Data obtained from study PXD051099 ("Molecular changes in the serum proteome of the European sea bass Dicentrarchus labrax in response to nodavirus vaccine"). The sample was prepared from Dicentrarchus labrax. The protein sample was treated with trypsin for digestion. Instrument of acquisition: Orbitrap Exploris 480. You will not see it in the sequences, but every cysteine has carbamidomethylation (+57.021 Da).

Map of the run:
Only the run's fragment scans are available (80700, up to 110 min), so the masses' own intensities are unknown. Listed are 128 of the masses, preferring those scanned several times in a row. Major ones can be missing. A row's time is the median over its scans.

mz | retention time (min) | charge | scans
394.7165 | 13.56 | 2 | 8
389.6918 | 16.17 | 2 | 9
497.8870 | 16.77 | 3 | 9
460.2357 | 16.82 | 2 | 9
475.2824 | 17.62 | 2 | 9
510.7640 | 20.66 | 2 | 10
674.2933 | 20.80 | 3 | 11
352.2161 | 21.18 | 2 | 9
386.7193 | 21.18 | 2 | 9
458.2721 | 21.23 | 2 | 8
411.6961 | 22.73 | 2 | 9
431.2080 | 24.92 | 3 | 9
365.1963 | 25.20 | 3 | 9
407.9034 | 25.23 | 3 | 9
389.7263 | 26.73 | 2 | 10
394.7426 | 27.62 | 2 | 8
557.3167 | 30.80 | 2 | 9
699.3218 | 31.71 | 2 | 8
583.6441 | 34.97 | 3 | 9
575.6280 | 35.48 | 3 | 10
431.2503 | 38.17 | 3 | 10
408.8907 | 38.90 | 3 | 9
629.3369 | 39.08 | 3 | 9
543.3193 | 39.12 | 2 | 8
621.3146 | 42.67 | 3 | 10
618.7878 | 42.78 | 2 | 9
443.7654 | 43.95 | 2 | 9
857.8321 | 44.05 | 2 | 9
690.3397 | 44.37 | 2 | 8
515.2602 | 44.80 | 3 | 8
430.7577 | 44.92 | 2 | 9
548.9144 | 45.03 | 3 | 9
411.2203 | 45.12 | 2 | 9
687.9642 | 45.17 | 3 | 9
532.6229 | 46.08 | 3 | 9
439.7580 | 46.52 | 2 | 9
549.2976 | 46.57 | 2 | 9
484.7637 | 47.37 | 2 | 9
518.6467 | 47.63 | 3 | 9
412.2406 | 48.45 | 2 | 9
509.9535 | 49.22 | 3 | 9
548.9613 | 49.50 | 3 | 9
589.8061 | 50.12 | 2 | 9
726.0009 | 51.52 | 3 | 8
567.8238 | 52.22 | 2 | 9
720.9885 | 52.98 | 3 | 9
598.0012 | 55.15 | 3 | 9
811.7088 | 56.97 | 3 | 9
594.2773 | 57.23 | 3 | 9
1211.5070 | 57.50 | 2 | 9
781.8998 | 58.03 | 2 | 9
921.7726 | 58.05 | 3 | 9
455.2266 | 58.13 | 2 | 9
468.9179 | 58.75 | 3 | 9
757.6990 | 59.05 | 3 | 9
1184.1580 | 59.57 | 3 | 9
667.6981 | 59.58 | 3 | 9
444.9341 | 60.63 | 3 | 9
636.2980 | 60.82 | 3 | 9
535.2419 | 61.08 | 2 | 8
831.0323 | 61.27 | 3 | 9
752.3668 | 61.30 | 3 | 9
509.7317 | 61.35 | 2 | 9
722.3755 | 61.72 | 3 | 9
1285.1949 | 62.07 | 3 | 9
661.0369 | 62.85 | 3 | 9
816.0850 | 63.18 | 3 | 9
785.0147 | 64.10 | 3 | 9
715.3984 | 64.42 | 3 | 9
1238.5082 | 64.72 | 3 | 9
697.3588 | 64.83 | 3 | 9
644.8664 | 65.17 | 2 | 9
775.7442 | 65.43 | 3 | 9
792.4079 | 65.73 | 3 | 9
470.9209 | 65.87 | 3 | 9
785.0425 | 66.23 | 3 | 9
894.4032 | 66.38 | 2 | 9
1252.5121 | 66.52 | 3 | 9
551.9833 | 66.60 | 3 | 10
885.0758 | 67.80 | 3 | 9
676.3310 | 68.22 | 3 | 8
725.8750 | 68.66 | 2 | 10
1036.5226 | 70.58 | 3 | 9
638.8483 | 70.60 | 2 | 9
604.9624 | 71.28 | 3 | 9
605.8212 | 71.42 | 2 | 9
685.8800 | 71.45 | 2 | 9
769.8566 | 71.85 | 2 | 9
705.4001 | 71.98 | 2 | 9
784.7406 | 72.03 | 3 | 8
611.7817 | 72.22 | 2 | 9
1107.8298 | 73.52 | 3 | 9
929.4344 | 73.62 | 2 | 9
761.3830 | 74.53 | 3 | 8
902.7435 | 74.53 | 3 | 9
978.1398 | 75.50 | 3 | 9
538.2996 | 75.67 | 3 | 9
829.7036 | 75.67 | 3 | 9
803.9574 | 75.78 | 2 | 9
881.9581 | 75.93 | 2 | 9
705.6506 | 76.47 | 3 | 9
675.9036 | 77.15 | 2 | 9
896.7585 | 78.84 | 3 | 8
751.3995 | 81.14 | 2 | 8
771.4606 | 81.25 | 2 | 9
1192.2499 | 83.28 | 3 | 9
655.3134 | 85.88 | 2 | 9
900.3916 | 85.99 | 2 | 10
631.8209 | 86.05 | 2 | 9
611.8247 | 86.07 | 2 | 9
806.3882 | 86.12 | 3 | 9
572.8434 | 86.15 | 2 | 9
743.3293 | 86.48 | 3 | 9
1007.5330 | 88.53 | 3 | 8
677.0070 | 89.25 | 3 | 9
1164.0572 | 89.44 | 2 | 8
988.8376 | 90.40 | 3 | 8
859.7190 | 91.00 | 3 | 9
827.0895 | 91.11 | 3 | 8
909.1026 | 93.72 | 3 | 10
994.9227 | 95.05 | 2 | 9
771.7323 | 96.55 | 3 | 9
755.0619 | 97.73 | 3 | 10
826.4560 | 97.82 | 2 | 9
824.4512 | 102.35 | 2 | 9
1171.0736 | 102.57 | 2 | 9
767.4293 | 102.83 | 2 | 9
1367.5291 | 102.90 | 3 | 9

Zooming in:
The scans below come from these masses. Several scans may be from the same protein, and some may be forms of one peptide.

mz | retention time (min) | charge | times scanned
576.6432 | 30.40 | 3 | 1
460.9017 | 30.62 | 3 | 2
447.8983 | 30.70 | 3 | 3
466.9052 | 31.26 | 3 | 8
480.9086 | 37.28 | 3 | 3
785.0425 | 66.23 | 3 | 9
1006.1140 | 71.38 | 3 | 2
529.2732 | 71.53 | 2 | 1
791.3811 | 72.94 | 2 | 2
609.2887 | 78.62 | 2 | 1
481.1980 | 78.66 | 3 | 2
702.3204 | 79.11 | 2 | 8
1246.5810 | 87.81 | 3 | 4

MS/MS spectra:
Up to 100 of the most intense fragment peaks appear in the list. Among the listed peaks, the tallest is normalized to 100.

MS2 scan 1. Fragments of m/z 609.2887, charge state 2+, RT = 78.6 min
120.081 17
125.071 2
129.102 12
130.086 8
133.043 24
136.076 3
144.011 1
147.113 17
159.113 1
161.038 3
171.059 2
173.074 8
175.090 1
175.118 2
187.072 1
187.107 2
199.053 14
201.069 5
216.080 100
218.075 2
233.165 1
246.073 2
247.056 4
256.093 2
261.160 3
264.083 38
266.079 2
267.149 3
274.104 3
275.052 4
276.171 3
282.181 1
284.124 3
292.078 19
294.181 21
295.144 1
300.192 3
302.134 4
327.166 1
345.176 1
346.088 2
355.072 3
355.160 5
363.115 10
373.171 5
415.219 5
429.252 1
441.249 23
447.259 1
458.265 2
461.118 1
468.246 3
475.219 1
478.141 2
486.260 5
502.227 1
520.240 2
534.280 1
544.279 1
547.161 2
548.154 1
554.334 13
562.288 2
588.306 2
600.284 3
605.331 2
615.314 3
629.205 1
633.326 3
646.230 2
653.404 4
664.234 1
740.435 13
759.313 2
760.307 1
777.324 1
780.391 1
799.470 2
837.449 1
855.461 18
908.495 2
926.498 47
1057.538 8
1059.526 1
Matches:
* CMADSVLFFK | 99%
From: Hemopexin (hpxb, A0A8C4HWD1)
Fragment annotation: y8 = 926.50, a2 = 264.08, a1 = 133.04, y3 = 441.25, y2 = 294.18, b2 = 292.08, y7 = 855.46, immonium F = 120.08, y1 = 147.11, y4 = 554.33, y6 = 740.44, y1-H2O = 129.10, b3 = 363.12, y9 = 1057.54, y1-NH3 = 130.09, internal ADSV = 373.17, internal DSVL = 415.22, internal DSV = 302.13, y5 = 653.40, internal SVL = 300.19, internal LF = 261.16, internal DSV-H2O = 284.12, parent-H2O²⁺ = 600.28, internal FF-CO = 267.15, y2-H2O = 276.17, internal ADS = 274.10, b4 = 478.14, b7-H2O = 759.31, b6-H2O = 646.23, y8-H2O = 908.50, internal ADS-H2O = 256.09, internal SV = 187.11, b5-H2O = 547.16, internal FF = 295.14, internal AD = 187.07, internal SVLF = 447.26, internal SVL-H2O = 282.18, internal LF-CO = 233.17, b7 = 777.32, y7-H2O = 837.45, internal SV-CO = 159.11

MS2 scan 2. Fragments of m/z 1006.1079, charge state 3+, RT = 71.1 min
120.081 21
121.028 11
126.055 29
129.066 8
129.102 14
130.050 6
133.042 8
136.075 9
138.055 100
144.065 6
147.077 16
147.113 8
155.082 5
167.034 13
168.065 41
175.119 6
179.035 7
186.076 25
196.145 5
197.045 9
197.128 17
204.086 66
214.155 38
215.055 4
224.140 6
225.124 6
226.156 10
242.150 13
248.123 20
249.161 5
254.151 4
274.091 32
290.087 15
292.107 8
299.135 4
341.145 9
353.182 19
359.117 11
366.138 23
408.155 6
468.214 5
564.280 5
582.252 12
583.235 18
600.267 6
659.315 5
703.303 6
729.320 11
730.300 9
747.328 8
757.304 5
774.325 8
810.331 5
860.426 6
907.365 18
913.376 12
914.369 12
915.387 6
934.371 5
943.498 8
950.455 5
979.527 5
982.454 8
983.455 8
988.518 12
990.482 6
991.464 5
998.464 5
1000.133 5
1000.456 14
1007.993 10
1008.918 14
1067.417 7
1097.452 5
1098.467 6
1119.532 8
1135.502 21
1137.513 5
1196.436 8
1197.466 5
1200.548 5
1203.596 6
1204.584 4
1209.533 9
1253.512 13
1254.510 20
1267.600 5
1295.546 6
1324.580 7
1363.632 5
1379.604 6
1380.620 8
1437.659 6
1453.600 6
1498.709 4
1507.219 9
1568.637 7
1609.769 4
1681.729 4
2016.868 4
Matches:
* QIQDDFPGVPTHLDSAVECPKGECMAD | 90%
From: Hemopexin (hpxb, A0A8C4HWD1)
Fragment annotation: a2 = 214.16, y21²⁺ = 1135.50, immonium F = 120.08, b3-NH3 = 353.18, y8 = 907.37, b5-NH3 = 583.24, b9 = 1000.46, y18²⁺ = 1008.92, b2 = 242.15, b5-H2O = 582.25, b6-H2O = 729.32, internal QDD = 359.12, b6-NH3 = 730.30, b6 = 747.33, y10 = 1196.44, immonium C(cam) = 133.04, b9-NH3 = 983.46, b9-H2O = 982.45, y13 = 1453.60, b5 = 600.27, b2-H2O = 224.14, b2-NH3 = 225.12, internal PTHLD = 564.28, b12-H2O²⁺ = 659.32, b4-NH3 = 468.21, y18 = 2016.87, internal PGV = 254.15

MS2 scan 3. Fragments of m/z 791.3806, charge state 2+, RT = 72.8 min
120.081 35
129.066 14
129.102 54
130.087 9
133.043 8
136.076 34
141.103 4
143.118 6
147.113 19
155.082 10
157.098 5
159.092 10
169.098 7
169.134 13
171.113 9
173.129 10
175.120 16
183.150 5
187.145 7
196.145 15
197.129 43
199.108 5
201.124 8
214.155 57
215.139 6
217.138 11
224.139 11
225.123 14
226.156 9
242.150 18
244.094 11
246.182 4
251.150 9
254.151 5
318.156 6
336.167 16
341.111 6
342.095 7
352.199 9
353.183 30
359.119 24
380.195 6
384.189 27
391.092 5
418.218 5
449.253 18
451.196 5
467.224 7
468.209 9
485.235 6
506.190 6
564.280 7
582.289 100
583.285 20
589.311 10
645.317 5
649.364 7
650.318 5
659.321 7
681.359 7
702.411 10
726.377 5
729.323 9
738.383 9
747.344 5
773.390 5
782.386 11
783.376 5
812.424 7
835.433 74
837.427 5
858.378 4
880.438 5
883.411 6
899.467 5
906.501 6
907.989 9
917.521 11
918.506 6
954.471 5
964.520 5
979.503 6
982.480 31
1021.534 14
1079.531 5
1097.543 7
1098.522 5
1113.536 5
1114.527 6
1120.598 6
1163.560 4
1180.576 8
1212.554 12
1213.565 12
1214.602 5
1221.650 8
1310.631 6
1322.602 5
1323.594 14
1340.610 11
Against scan 2, the neutral mass is about 1434.56 Da lighter. Recurring here: that scan's b2 and b6. Shifted by that mass, divided by the ion's charge: scan 2's y21²⁺ to 418.22 (y8²⁺ here).
Matches:
* QIQDDFPGVPTHLD | 99%
From: Hemopexin (hpxb, A0A8C4HWD1)
Fragment annotation: y5 = 582.29, y8 = 835.43, a2 = 214.16, internal GV-CO = 129.10, internal VP = 197.13, immonium F = 120.08, b3-NH3 = 353.18, y3 = 384.19, internal QDD = 359.12, b2 = 242.15, internal PTHL = 449.25, internal PTH = 336.17, y12-NH3 = 1323.59, b2-NH3 = 225.12, internal VP-CO = 169.13, y11 13C = 1213.57, y11 = 1212.55, internal QD = 244.09, b2-H2O = 224.14, y12 = 1340.61, parent-H2O²⁺ = 782.39, internal PGVPTH = 589.31, internal PG = 155.08, internal HL = 251.15, b6-H2O = 729.32, y7 = 738.38, b3-H2O = 352.20, b4-NH3 = 468.21, internal PT-CO = 171.11, b11-H2O = 1180.58, y5-H2O = 564.28, y6 = 681.36, b12-H2O²⁺ = 659.32, b10 = 1097.54, b4-H2O = 467.22, internal QDDF = 506.19, b4 = 485.24, b8-H2O = 883.41, internal PTH-H2O = 318.16, internal PT = 199.11, y12-H2O = 1322.60, b10-H2O = 1079.53, y8²⁺ = 418.22, b6 = 747.34, internal GV = 157.10, internal PGV = 254.15

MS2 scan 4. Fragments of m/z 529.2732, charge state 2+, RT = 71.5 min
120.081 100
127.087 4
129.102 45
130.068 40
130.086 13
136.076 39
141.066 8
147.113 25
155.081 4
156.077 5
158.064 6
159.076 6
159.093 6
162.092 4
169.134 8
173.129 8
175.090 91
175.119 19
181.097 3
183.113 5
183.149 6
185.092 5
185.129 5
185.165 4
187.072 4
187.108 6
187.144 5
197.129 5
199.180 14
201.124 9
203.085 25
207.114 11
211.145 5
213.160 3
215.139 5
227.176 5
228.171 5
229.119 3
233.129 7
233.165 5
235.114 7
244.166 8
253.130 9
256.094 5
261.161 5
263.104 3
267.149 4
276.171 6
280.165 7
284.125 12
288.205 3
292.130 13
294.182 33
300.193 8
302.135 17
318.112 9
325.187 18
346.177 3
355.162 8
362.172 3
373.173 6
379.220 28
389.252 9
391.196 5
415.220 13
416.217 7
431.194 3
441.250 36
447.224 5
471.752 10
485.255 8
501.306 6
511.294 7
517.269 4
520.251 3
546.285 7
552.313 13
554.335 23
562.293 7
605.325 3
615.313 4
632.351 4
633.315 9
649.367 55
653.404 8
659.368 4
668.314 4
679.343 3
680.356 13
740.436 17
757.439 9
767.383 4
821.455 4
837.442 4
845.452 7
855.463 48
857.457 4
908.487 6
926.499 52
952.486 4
Compared with scan 1, the neutral mass is about 160.03 Da lighter. Shared peaks include that scan's y1, y2, y3, y4, y5, y6, y7 and y8. Moved by the same mass: that scan's b3 to 203.09 (b2 here), b4 to 318.11 (b3 here).
Matches:
* MADSVLFFK | 99%
From: Hemopexin (hpxb, A0A8C4HWD1)
Fragment annotation: immonium F = 120.08, a2 = 175.09, y8 = 926.50, y7 = 855.46, y1-H2O = 129.10, y3 = 441.25, y2 = 294.18, y1 = 147.11, b2 = 203.09, y4 = 554.34, y6 = 740.44, internal DSV = 302.14, internal DSVL = 415.22, y1-NH3 = 130.09, internal DSV-H2O = 284.13, b3 = 318.11, internal SVL = 300.19, y5 = 653.40, y2-H2O = 276.17, internal ADSV = 373.17, y8-H2O = 908.49

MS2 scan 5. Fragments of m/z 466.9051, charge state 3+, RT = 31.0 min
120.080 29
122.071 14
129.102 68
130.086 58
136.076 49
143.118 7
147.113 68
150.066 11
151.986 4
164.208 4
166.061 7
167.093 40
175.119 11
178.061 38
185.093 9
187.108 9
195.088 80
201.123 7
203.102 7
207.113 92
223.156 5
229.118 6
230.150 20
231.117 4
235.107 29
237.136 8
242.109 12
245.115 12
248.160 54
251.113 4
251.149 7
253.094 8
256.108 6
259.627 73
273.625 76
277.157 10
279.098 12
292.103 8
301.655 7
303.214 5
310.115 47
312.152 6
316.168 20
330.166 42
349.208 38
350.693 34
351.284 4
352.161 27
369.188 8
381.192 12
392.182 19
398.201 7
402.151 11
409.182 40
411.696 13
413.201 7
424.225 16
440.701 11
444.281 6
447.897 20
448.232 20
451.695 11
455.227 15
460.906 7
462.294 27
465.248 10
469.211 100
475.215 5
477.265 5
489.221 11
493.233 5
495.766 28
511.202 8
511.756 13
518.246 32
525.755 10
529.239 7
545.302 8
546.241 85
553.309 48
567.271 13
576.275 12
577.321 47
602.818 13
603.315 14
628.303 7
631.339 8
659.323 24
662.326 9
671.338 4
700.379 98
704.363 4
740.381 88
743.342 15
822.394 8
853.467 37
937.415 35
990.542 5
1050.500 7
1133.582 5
Matches:
* GHDVHLYDITTK | 99%
From: Hemopexin (hpxb, A0A8C4HWD1)
Fragment annotation: b8²⁺ = 469.21, y6 = 740.38, b5 = 546.24, b2 = 195.09, b5²⁺ = 273.63, y1-H2O = 129.10, y1 = 147.11, y1-NH3 = 130.09, y2 = 248.16, immonium Y = 136.08, y5 = 577.32, b3 = 310.12, b6²⁺ = 330.17, b4 = 409.18, a2 = 167.09, y3 = 349.21, y7 = 853.47, b8 = 937.42, a5 = 518.25, y8²⁺ = 495.77, internal HDV = 352.16, y4 = 462.29, b6 = 659.32, y11³⁺ 13C = 448.23, y11³⁺ = 447.90, y2-H2O = 230.15, internal LYD = 392.18, y10²⁺ 13C = 603.32, y10²⁺ = 602.82, b7²⁺ = 411.70, b10-H2O²⁺ = 567.27, internal YD = 279.10, b10²⁺ = 576.28, internal HDVH = 489.22, internal LY = 277.16, b9²⁺ = 525.76, internal DVHL = 465.25, internal TT-H2O = 185.09, b7 = 822.39, b3-H2O = 292.10, internal HD = 253.09, internal VH = 237.14, y9²⁺ = 545.30, parent-H2O³⁺ = 460.91, internal DI-CO = 201.12, internal HLYD = 529.24, internal HL = 251.15, internal TT = 203.10, b9 = 1050.50, y4-H2O = 444.28, internal DI = 229.12, internal HL-CO = 223.16, internal YDIT = 493.23, y11²⁺ = 671.34

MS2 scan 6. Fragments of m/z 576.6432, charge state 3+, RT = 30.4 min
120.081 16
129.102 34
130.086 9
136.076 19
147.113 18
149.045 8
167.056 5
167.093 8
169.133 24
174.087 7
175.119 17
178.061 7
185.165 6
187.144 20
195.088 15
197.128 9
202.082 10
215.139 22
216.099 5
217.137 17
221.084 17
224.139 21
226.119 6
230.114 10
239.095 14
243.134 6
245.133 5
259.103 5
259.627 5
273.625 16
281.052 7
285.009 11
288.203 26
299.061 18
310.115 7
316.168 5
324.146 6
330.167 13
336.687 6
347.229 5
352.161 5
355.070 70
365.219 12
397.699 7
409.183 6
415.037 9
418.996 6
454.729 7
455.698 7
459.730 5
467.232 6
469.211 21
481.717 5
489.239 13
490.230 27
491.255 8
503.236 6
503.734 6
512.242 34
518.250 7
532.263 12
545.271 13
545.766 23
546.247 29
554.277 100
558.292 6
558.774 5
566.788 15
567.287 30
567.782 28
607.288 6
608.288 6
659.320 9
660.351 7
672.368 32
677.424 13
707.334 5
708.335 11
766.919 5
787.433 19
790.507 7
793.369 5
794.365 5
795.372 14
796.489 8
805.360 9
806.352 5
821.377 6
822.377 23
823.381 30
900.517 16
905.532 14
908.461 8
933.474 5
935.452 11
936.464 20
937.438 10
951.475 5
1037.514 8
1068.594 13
Matches:
* GHDVHLYDITTKTVK selected as M+1 | 99%
From: Hemopexin (hpxb, A0A8C4HWD1)
Fragment annotation: y1-H2O = 129.10, b5 = 546.25, b8²⁺ = 469.21, immonium Y = 136.08, y1 = 147.11, b5²⁺ = 273.63, b2 = 195.09, y8 = 905.53, b6²⁺ = 330.17, y9 = 1068.59, y6 = 677.42, y1-NH3 = 130.09, b6 = 659.32, a2 = 167.09, a5 = 518.25, y7 = 790.51, b3 = 310.12, b4 = 409.18, y13²⁺ = 766.92, y3 = 347.23

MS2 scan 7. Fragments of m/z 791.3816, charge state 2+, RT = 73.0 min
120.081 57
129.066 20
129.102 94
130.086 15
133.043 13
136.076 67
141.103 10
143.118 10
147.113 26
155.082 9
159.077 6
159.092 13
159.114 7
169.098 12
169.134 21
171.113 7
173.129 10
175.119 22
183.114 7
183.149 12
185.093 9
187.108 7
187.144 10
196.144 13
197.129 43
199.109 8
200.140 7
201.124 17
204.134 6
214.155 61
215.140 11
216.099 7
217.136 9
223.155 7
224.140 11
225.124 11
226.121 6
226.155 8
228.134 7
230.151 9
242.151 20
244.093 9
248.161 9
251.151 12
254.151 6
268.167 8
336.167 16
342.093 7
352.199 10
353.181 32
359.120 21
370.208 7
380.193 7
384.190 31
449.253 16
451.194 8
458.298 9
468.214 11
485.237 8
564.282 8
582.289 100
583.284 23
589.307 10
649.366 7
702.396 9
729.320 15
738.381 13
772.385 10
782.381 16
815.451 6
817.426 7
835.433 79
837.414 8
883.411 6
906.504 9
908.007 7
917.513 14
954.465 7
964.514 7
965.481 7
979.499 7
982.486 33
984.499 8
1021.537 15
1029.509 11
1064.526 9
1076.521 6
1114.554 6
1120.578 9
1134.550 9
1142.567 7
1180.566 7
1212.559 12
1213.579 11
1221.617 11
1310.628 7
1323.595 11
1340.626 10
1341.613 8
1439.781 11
The same precursor as scan 3 and at about the same time. Shared peaks include scan 3's b2, b4, y3, y5, y7, y8, y11 and y12.
Matches:
* QIQDDFPGVPTHLD | 99%
From: Hemopexin (hpxb, A0A8C4HWD1)
Fragment annotation: y5 = 582.29, y8 = 835.43, a2 = 214.16, immonium F = 120.08, b3-NH3 = 353.18, y3 = 384.19, internal QDD = 359.12, b2 = 242.15, parent-H2O²⁺ = 782.38, internal PTH = 336.17, internal PTHL = 449.25, b6-H2O = 729.32, y7 = 738.38, y11 = 1212.56, y12-NH3 = 1323.60, b4-NH3 = 468.21, b2-NH3 = 225.12, b2-H2O = 224.14, b3-H2O = 352.20, y12 = 1340.63, y5-H2O = 564.28, b4 = 485.24, y8-H2O = 817.43, b11-H2O = 1180.57, b3 = 370.21, internal PGV = 254.15

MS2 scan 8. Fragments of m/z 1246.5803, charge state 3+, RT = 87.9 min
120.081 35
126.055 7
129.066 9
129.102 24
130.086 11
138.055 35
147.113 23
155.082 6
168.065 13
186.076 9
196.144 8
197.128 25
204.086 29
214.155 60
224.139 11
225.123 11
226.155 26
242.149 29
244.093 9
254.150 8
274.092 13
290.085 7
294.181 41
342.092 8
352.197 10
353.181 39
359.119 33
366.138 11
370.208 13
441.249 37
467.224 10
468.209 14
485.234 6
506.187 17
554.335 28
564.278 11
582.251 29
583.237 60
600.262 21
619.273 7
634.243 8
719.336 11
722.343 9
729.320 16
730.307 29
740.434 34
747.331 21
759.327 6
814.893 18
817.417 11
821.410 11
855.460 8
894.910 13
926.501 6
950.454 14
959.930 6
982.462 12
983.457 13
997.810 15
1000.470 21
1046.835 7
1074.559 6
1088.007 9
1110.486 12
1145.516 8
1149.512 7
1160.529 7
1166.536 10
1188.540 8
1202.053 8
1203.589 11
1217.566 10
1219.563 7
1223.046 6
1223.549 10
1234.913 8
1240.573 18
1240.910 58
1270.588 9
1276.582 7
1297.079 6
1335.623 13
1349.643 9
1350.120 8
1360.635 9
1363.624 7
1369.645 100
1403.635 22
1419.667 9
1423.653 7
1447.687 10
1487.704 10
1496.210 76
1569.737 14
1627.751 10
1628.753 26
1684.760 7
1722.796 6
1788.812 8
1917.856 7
Compared with scan 2, this peptide measures about 721.42 Da heavier. The peaks in common include scan 2's b2, b5, b6 and b9. Moved by the same mass, divided by the ion's charge: that scan's y10 to 1917.86 (y16 here), y18²⁺ to 1369.65 (y24²⁺ here), y21²⁺ to 1496.21 (y27²⁺ here).
Matches:
* QIQDDFPGVPTHLDSAVECPKGECMADSVLFFK | 99%
From: Hemopexin (hpxb, A0A8C4HWD1)
Fragment annotation: y24²⁺ = 1369.65, y27²⁺ = 1496.21, a2 = 214.16, b5-NH3 = 583.24, parent-NH3³⁺ = 1240.91, y2 = 294.18, b3-NH3 = 353.18, y3 = 441.25, immonium F = 120.08, y6 = 740.43, internal QDD = 359.12, b5-H2O = 582.25, b2 = 242.15, b6-NH3 = 730.31, y4 = 554.34, internal PK = 226.16, internal VP = 197.13, y1-H2O = 129.10, y1 = 147.11, y12 = 1403.64, b5 = 600.26, b6 = 747.33, b9 = 1000.47, y14²⁺ = 814.89, parent-H2O³⁺ = 1240.57, internal QDDF = 506.19, b6-H2O = 729.32, y28²⁺ = 1569.74, b4-NH3 = 468.21, b12 = 1335.62, y15²⁺ = 894.91, b3 = 370.21, b9-NH3 = 983.46, b9-H2O = 982.46, internal PTHLD = 564.28, b2-NH3 = 225.12, a6 = 719.34, y1-NH3 = 130.09, b2-H2O = 224.14, b4-H2O = 467.22, y26²⁺ = 1447.69, y27-NH3²⁺ = 1487.70, b3-H2O = 352.20, y10 = 1217.57, y19²⁺ = 1088.01, internal QD = 244.09, y22²⁺ = 1270.59, y24-H2O²⁺ = 1360.64, y15 = 1788.81, y7 = 855.46, y20²⁺ = 1145.52, internal PGV = 254.15, y21²⁺ = 1202.05, y30²⁺ = 1684.76, y16 = 1917.86, b4 = 485.23, y8 = 926.50, b31²⁺ = 1722.80, internal PG = 155.08

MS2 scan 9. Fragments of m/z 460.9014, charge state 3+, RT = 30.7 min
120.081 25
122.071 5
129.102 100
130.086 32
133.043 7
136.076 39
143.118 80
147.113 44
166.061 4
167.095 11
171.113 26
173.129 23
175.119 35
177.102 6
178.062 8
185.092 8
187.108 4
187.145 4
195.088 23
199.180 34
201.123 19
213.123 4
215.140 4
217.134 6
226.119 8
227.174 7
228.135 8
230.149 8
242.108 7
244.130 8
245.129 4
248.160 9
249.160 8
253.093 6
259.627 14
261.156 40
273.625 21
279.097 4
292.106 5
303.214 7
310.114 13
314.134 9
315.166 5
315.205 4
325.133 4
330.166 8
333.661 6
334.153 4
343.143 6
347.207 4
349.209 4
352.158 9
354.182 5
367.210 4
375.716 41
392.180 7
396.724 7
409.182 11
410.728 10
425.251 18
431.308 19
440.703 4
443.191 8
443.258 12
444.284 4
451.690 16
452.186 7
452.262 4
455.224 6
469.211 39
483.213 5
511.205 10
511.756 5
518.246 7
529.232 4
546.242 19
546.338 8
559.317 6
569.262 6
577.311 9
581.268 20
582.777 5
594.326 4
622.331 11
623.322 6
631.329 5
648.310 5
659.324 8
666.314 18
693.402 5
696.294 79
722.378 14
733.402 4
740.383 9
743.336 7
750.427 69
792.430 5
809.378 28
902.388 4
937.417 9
Relative to scan 5, this peptide measures about 18.01 Da lighter. The peaks in common include scan 5's b5, b5²⁺, b6, b6²⁺, b8, b8²⁺, y1 and y2. Moved by the same mass: scan 5's y4 to 444.28, y6 to 722.38.
Matches:
* GHDVHLYDIT[-18.0106]TK | 55%
* GHDVHLYDITT[-18.0106]K | 10%
Positional isomers that this scan does not fully resolve.
From: Hemopexin (hpxb, A0A8C4HWD1), if the peptide is right
Fragment annotation under the best match: y1-H2O = 129.10, y1 = 147.11, immonium Y = 136.08, b8²⁺ = 469.21, y1-NH3 = 130.09, b2 = 195.09, b5²⁺ = 273.63, b5 = 546.24, y6 = 722.38, b3 = 310.11, b4 = 409.18, a2 = 167.10, b8 = 937.42, y2 = 248.16, b6 = 659.32, y2-H2O = 230.15, b6²⁺ = 330.17, a5 = 518.25, internal LYD = 392.18, parent-NH3³⁺ = 455.22, b3-H2O = 292.11, a6 = 631.33, y4 = 444.28

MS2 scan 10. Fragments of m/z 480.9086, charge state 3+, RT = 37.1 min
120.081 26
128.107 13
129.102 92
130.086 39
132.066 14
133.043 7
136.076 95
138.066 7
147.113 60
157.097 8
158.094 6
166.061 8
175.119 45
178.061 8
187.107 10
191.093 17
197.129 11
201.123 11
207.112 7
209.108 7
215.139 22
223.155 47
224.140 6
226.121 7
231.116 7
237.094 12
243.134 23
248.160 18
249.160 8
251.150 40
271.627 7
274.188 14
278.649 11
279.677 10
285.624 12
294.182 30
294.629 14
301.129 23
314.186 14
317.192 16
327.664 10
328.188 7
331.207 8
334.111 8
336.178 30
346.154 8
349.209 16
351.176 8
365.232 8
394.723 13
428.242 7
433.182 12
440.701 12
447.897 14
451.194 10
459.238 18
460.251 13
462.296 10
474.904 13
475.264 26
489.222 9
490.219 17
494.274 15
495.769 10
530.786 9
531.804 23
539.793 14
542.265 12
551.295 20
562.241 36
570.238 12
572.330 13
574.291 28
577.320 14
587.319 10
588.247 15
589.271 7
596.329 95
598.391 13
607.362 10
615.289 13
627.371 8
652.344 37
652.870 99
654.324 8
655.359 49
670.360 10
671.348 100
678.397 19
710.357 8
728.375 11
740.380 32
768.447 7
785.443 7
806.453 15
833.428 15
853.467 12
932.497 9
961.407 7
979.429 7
Against scan 5, this peptide measures about 42.01 Da heavier. The peaks in common include scan 5's y3, y4, y5, y6, y7, y8²⁺, y11²⁺ and y11³⁺. Moved by the same mass, divided by the ion's charge: scan 5's b2 to 237.09, b4 to 451.19, b5 to 588.25, b5²⁺ to 294.63, b6²⁺ to 351.18.
Matches:
* [+42.0106]-GHDVHLYDITTK | 70%
From: Hemopexin (hpxb, A0A8C4HWD1), if the peptide is right
Fragment annotation: y11²⁺ = 671.35, immonium Y = 136.08, y1-H2O = 129.10, y1 = 147.11, y1-NH3 = 130.09, y6 = 740.38, y2 = 248.16, b8²⁺ = 490.22, y3 = 349.21, b5 = 588.25, y5 = 577.32, b5²⁺ = 294.63, y11³⁺ = 447.90, parent-H2O³⁺ = 474.90, y7 = 853.47, b4-H2O = 433.18, b5-H2O = 570.24, b2 = 237.09, b5-H2O²⁺ = 285.62, b4 = 451.19, y8²⁺ = 495.77, y4 = 462.30, internal HDVH = 489.22, b6²⁺ = 351.18, b3-H2O = 334.11, b8 = 979.43, b8-H2O = 961.41

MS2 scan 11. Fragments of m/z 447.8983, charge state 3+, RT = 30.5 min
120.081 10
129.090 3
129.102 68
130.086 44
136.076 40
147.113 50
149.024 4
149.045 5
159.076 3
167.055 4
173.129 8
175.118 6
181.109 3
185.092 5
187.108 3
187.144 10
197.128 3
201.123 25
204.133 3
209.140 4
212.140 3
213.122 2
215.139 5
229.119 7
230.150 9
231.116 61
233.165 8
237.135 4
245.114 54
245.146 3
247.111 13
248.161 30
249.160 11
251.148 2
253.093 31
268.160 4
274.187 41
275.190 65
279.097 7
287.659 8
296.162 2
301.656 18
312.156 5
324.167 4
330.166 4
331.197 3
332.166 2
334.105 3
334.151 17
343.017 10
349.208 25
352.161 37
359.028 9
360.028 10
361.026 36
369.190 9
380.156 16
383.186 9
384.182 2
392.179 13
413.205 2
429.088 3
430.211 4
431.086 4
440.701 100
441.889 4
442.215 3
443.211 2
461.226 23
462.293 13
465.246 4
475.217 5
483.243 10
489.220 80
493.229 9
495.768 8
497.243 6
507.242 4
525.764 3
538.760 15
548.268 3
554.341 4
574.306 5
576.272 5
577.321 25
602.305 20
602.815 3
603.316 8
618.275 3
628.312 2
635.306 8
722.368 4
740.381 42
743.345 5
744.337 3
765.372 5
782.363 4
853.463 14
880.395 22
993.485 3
Relative to scan 5, this peptide measures about 57.02 Da lighter. Shared peaks include that scan's y2, y3, y4, y5, y6, y7, y8²⁺ and y10²⁺. Moved by the same mass, divided by the ion's charge: scan 5's b3 to 253.09 (b2 here), b4 to 352.16 (b3 here), b5 to 489.22 (b4 here), b5²⁺ to 245.11 (b4²⁺ here), b6 to 602.31 (b5 here).
Matches:
* HDVHLYDITTK | 99%
From: Hemopexin (hpxb, A0A8C4HWD1)
Fragment annotation: b7²⁺ = 440.70, b4 = 489.22, y1-H2O = 129.10, b4²⁺ = 245.11, y1 = 147.11, y1-NH3 = 130.09, y6 = 740.38, immonium Y = 136.08, b3 = 352.16, b2 = 253.09, y2 = 248.16, y5 = 577.32, y3 = 349.21, internal DI-CO = 201.12, a4 = 461.23, b7 = 880.40, b5 = 602.31, b5²⁺ = 301.66, b3-H2O = 334.15, b9-H2O²⁺ = 538.76, y7 = 853.46, y4 = 462.29, internal LYD = 392.18, internal IT-CO = 187.14, internal YDIT = 493.23, y2-H2O = 230.15, b6²⁺ = 383.19, y8²⁺ = 495.77, internal DI = 229.12, internal YD = 279.10, b8²⁺ = 497.24, internal IT = 215.14, a5 = 574.31, b6 = 765.37, internal DIT-H2O = 312.16, internal DIT = 330.17, a3 = 324.17, y6-H2O = 722.37, internal VH-CO = 209.14, internal VH = 237.14, internal DVHL = 465.25, y10²⁺ = 602.82, y3-H2O = 331.20, internal IT-H2O = 197.13, b8 = 993.49, internal HL = 251.15

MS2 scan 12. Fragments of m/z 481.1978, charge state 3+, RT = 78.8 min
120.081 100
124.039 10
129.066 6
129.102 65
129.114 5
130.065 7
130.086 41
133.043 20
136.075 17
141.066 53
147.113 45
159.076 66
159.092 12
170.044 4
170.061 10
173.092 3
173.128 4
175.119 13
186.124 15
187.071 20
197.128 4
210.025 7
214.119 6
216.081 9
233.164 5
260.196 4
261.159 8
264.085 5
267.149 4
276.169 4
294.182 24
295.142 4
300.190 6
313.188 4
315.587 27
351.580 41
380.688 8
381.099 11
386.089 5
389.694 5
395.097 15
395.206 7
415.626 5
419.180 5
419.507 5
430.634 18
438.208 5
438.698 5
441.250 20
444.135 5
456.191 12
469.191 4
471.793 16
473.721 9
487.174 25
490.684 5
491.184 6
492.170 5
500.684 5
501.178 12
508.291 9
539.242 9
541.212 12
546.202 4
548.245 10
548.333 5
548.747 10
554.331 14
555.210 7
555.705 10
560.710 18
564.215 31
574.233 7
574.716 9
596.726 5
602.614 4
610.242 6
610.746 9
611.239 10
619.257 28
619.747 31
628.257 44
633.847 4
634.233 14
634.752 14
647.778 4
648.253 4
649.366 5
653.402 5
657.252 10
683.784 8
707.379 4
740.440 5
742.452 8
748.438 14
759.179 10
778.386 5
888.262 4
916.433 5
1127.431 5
Relative to scan 1, the neutral mass is about 224.01 Da heavier. Recurring here: that scan's y1, y2, y3, y4, y5 and y6.
Matches:
* GECMADSVLFFK + a calcium ion in place of two protons (+37.947 Da) (site open) | 90%
From: Hemopexin (hpxb, A0A8C4HWD1)
Fragment annotation: immonium F = 120.08, a2 = 159.08, y1-H2O = 129.10, y1 = 147.11, y10²⁺ = 628.26, y1-NH3 = 130.09, y10-NH3²⁺ = 619.75, y10-H2O²⁺ = 619.26, y2 = 294.18, y3 = 441.25, b2 = 187.07, immonium C(cam) = 133.04, y4 = 554.33, y9²⁺ 13C = 548.75, y9²⁺ = 548.25, y8-H2O²⁺ = 473.72, y9-H2O²⁺ = 539.24, y11-H2O²⁺ = 683.78, internal SVL = 300.19, y10³⁺ = 419.18, y6 = 740.44, y7-NH3²⁺ = 438.70, y7-H2O²⁺ = 438.21, y5 = 653.40, y2-H2O = 276.17, b8 = 888.26

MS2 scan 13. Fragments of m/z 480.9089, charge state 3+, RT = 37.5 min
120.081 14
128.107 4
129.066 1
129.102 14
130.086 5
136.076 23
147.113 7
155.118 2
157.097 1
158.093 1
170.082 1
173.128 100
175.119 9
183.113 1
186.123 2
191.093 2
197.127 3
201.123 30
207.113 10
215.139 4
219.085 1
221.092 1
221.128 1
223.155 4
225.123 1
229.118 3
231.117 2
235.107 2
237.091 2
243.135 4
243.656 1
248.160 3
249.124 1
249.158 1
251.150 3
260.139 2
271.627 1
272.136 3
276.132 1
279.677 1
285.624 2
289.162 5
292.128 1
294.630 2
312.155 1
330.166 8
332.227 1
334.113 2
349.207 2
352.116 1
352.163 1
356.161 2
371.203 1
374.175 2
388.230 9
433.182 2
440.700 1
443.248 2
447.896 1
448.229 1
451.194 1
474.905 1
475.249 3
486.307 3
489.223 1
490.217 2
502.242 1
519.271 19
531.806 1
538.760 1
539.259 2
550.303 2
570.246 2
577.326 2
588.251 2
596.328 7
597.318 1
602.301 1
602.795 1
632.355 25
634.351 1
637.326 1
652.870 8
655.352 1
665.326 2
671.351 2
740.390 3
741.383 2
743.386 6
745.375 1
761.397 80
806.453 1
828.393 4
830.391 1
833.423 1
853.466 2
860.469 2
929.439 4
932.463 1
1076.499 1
Matches:
* [+42.0106]-GHDVHLYDITTK | 35%
From: Hemopexin (hpxb, A0A8C4HWD1), if the peptide is right
Fragment annotation: immonium Y = 136.08, y1-H2O = 129.10, y1 = 147.11, y1-NH3 = 130.09, y5²⁺ = 289.16, y2 = 248.16, y6 = 740.39, b5 = 588.25, b8²⁺ = 490.22, y7 = 853.47, b4-H2O = 433.18, y3 = 349.21, b5-H2O = 570.25, b5²⁺ = 294.63, b5-H2O²⁺ = 285.62, b3-H2O = 334.11, y11²⁺ = 671.35, parent-H2O³⁺ = 474.91, b4 = 451.19, y11³⁺ 13C = 448.23, y11³⁺ = 447.90, b2-H2O = 219.09

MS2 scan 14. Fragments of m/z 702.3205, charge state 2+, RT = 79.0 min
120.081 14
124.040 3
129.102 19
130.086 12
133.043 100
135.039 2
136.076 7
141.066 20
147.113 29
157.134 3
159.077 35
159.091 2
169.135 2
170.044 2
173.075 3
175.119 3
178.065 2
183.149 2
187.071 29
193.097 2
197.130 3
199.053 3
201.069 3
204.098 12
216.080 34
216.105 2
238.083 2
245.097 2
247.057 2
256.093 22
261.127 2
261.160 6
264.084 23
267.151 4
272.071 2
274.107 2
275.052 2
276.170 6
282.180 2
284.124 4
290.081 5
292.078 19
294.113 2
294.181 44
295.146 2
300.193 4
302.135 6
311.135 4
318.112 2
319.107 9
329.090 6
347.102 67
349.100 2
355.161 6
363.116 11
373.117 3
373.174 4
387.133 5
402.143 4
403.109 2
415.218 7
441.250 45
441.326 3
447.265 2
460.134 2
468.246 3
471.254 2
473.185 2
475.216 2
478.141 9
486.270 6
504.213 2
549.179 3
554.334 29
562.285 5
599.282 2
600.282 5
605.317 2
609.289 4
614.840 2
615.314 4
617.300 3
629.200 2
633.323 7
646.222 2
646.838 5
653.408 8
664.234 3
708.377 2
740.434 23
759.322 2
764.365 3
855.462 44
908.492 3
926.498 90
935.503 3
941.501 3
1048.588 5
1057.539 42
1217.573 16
Relative to scan 12, this peptide measures about 37.95 Da lighter. Recurring here: scan 12's b2, y1, y2, y3, y4, y5 and y6. Shifted by that mass, divided by the ion's charge: that scan's y10²⁺ to 609.29.
Matches:
* GECMADSVLFFK | 99%
From: Hemopexin (hpxb, A0A8C4HWD1)
Fragment annotation: immonium C(cam) = 133.04, y8 = 926.50, b3 = 347.10, y3 = 441.25, y2 = 294.18, y7 = 855.46, y9 = 1057.54, a2 = 159.08, y1 = 147.11, y4 = 554.33, b2 = 187.07, y6 = 740.43, internal CM-CO = 264.08, y1-H2O = 129.10, internal CM = 292.08, y10 = 1217.57, immonium F = 120.08, y1-NH3 = 130.09, internal CMA = 363.12, b4 = 478.14, a3 = 319.11, y5 = 653.41, internal DSVL = 415.22, internal DSV = 302.14, b3-H2O = 329.09, internal LF = 261.16, y2-H2O = 276.17, internal EC = 290.08, y10-H2O²⁺ = 600.28, internal FF-CO = 267.15, y10²⁺ = 609.29, internal DSV-H2O = 284.12, internal SVL = 300.19, internal ADSV = 373.17, b5 = 549.18, y8-H2O = 908.49, internal EC-H2O = 272.07, internal MAD = 318.11, internal FF = 295.15, b4-H2O = 460.13, internal SVL-H2O = 282.18

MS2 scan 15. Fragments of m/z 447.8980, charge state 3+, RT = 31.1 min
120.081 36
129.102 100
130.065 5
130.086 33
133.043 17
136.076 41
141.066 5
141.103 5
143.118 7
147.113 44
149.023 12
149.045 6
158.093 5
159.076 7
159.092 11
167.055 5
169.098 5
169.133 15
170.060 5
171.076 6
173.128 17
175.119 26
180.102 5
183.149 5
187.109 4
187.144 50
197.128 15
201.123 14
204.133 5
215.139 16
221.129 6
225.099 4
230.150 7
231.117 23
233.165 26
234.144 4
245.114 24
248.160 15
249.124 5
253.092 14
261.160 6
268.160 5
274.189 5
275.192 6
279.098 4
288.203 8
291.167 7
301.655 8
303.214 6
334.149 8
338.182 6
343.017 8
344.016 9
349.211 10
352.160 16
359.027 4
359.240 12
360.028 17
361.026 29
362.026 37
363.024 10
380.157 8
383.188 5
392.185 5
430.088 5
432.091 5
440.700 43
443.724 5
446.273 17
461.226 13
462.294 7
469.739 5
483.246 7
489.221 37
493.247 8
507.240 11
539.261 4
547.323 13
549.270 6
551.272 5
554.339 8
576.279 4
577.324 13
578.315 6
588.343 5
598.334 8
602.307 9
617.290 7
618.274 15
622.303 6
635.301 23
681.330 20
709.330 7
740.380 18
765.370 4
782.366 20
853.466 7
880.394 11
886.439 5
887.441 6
Same precursor as scan 11. Shared peaks include that scan's b7²⁺, y1, y2, y3, y4, y5, y6 and y7.
Matches:
* HDVHLYDITTK | 99%
From: Hemopexin (hpxb, A0A8C4HWD1)
Fragment annotation: y1-H2O = 129.10, y1 = 147.11, b7²⁺ = 440.70, immonium Y = 136.08, b4 = 489.22, y1-NH3 = 130.09, b4²⁺ = 245.11, y6 = 740.38, b3 = 352.16, y2 = 248.16, b2 = 253.09, y5 = 577.32, a4 = 461.23, b7 = 880.39, y3 = 349.21, b5 = 602.31, b5²⁺ = 301.66, b3-H2O = 334.15, y2-H2O = 230.15, y4 = 462.29, y7 = 853.47, b6²⁺ = 383.19, a2 = 225.10, b6 = 765.37

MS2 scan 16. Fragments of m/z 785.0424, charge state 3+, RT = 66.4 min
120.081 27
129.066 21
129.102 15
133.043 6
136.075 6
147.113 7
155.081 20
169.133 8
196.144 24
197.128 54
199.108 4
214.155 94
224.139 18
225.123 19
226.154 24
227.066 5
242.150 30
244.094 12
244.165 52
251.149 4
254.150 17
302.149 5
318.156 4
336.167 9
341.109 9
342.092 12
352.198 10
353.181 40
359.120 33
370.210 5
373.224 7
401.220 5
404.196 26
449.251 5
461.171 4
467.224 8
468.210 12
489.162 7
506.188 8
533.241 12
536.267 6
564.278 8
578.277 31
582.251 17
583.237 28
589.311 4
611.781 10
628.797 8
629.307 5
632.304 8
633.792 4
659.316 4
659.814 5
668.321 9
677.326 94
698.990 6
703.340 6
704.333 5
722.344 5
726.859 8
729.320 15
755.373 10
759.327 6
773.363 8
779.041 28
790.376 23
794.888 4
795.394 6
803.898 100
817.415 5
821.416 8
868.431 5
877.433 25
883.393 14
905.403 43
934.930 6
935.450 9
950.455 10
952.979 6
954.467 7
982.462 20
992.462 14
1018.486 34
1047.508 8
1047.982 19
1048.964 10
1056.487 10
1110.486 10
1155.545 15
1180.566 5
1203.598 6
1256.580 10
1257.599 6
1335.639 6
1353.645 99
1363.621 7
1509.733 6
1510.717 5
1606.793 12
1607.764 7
Compared with scan 2, the neutral mass is about 663.20 Da lighter. Recurring here: scan 2's b2. Shifted by that mass, divided by the ion's charge: scan 2's y8 to 244.17 (y2 here), y10 to 533.24 (y4 here), y18 to 1353.65 (y12 here), y18²⁺ to 677.33 (y12²⁺ here), y21²⁺ to 803.90 (y15²⁺ here).
Matches:
* QIQDDFPGVPTHLDSAVECPK | 99%
From: Hemopexin (hpxb, A0A8C4HWD1)
Fragment annotation: y15²⁺ = 803.90, y12 = 1353.65, a2 = 214.16, y12²⁺ = 677.33, internal VP = 197.13, y2 = 244.17, y8 = 905.40, b3-NH3 = 353.18, y9 = 1018.49, internal QDD = 359.12, y10²⁺ = 578.28, b2 = 242.15, parent-H2O³⁺ = 779.04, b5-NH3 = 583.24, immonium F = 120.08, y3 = 404.20, y16²⁺ = 877.43, y2-H2O = 226.15, y7 = 790.38, internal PG = 155.08, b9-H2O = 982.46, b2-NH3 = 225.12, y19-NH3²⁺ = 1047.98, b2-H2O = 224.14, internal PGV = 254.15, b5-H2O = 582.25, y10 = 1155.55, b6-H2O = 729.32, y1-H2O = 129.10, b8-H2O = 883.39, y18²⁺ = 992.46, internal QD = 244.09, y15 = 1606.79, y4 = 533.24, b4-NH3 = 468.21, y19²⁺ = 1056.49, b3-H2O = 352.20, y14²⁺ = 755.37, y11 = 1256.58, b12²⁺ = 668.32, internal PTH = 336.17, internal QDDF = 506.19, internal VP-CO = 169.13, internal PTHLD = 564.28, b4-H2O = 467.22, y5 = 632.30, y13²⁺ = 726.86, y11²⁺ = 628.80, y1 = 147.11, y14 = 1509.73, y6 = 703.34, b12 = 1335.64, immonium C(cam) = 133.04, y15-NH3²⁺ = 795.39, internal FPGV = 401.22, internal PTHL = 449.25, y16-H2O²⁺ = 868.43, b3 = 370.21, b11-H2O = 1180.57, internal FPG = 302.15, b12-NH3²⁺ = 659.81, y15-H2O²⁺ = 794.89, internal HL = 251.15, internal PT = 199.11, b12-H2O²⁺ = 659.32, internal PGVPTH = 589.31, internal PTH-H2O = 318.16

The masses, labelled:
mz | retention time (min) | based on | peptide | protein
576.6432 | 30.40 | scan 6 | GHDVHLYDITTKTVK selected as M+1 | hpxb
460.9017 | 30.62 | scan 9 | GHDVHLYDIT[-18.0106]TK (uncertain) | hpxb, if the peptide is right
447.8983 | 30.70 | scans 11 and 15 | HDVHLYDITTK | hpxb
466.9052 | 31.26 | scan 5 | GHDVHLYDITTK | hpxb
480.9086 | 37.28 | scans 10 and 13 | [+42.0106]-GHDVHLYDITTK (uncertain) | hpxb, if the peptide is right
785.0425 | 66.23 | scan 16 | QIQDDFPGVPTHLDSAVECPK | hpxb
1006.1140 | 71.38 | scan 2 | QIQDDFPGVPTHLDSAVECPKGECMAD | hpxb
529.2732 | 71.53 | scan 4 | MADSVLFFK | hpxb
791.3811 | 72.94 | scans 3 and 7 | QIQDDFPGVPTHLD | hpxb
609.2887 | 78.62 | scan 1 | CMADSVLFFK | hpxb
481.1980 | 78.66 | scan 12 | GECMADSVLFFK with a calcium ion in place of two protons (+37.947 Da); the site is not settled | hpxb
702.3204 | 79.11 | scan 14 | GECMADSVLFFK | hpxb
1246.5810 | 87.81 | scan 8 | QIQDDFPGVPTHLDSAVECPKGECMADSVLFFK | hpxb

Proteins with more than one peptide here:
- Scans 1, 2, 3, 4, 5, 6, 7, 8, 11, 12, 14, 15 and 16: 10 peptides of Hemopexin (hpxb, A0A8C4HWD1). These scans cover residues 147-194 of its 449 residues. Scans 9, 10 and 13 may belong here too.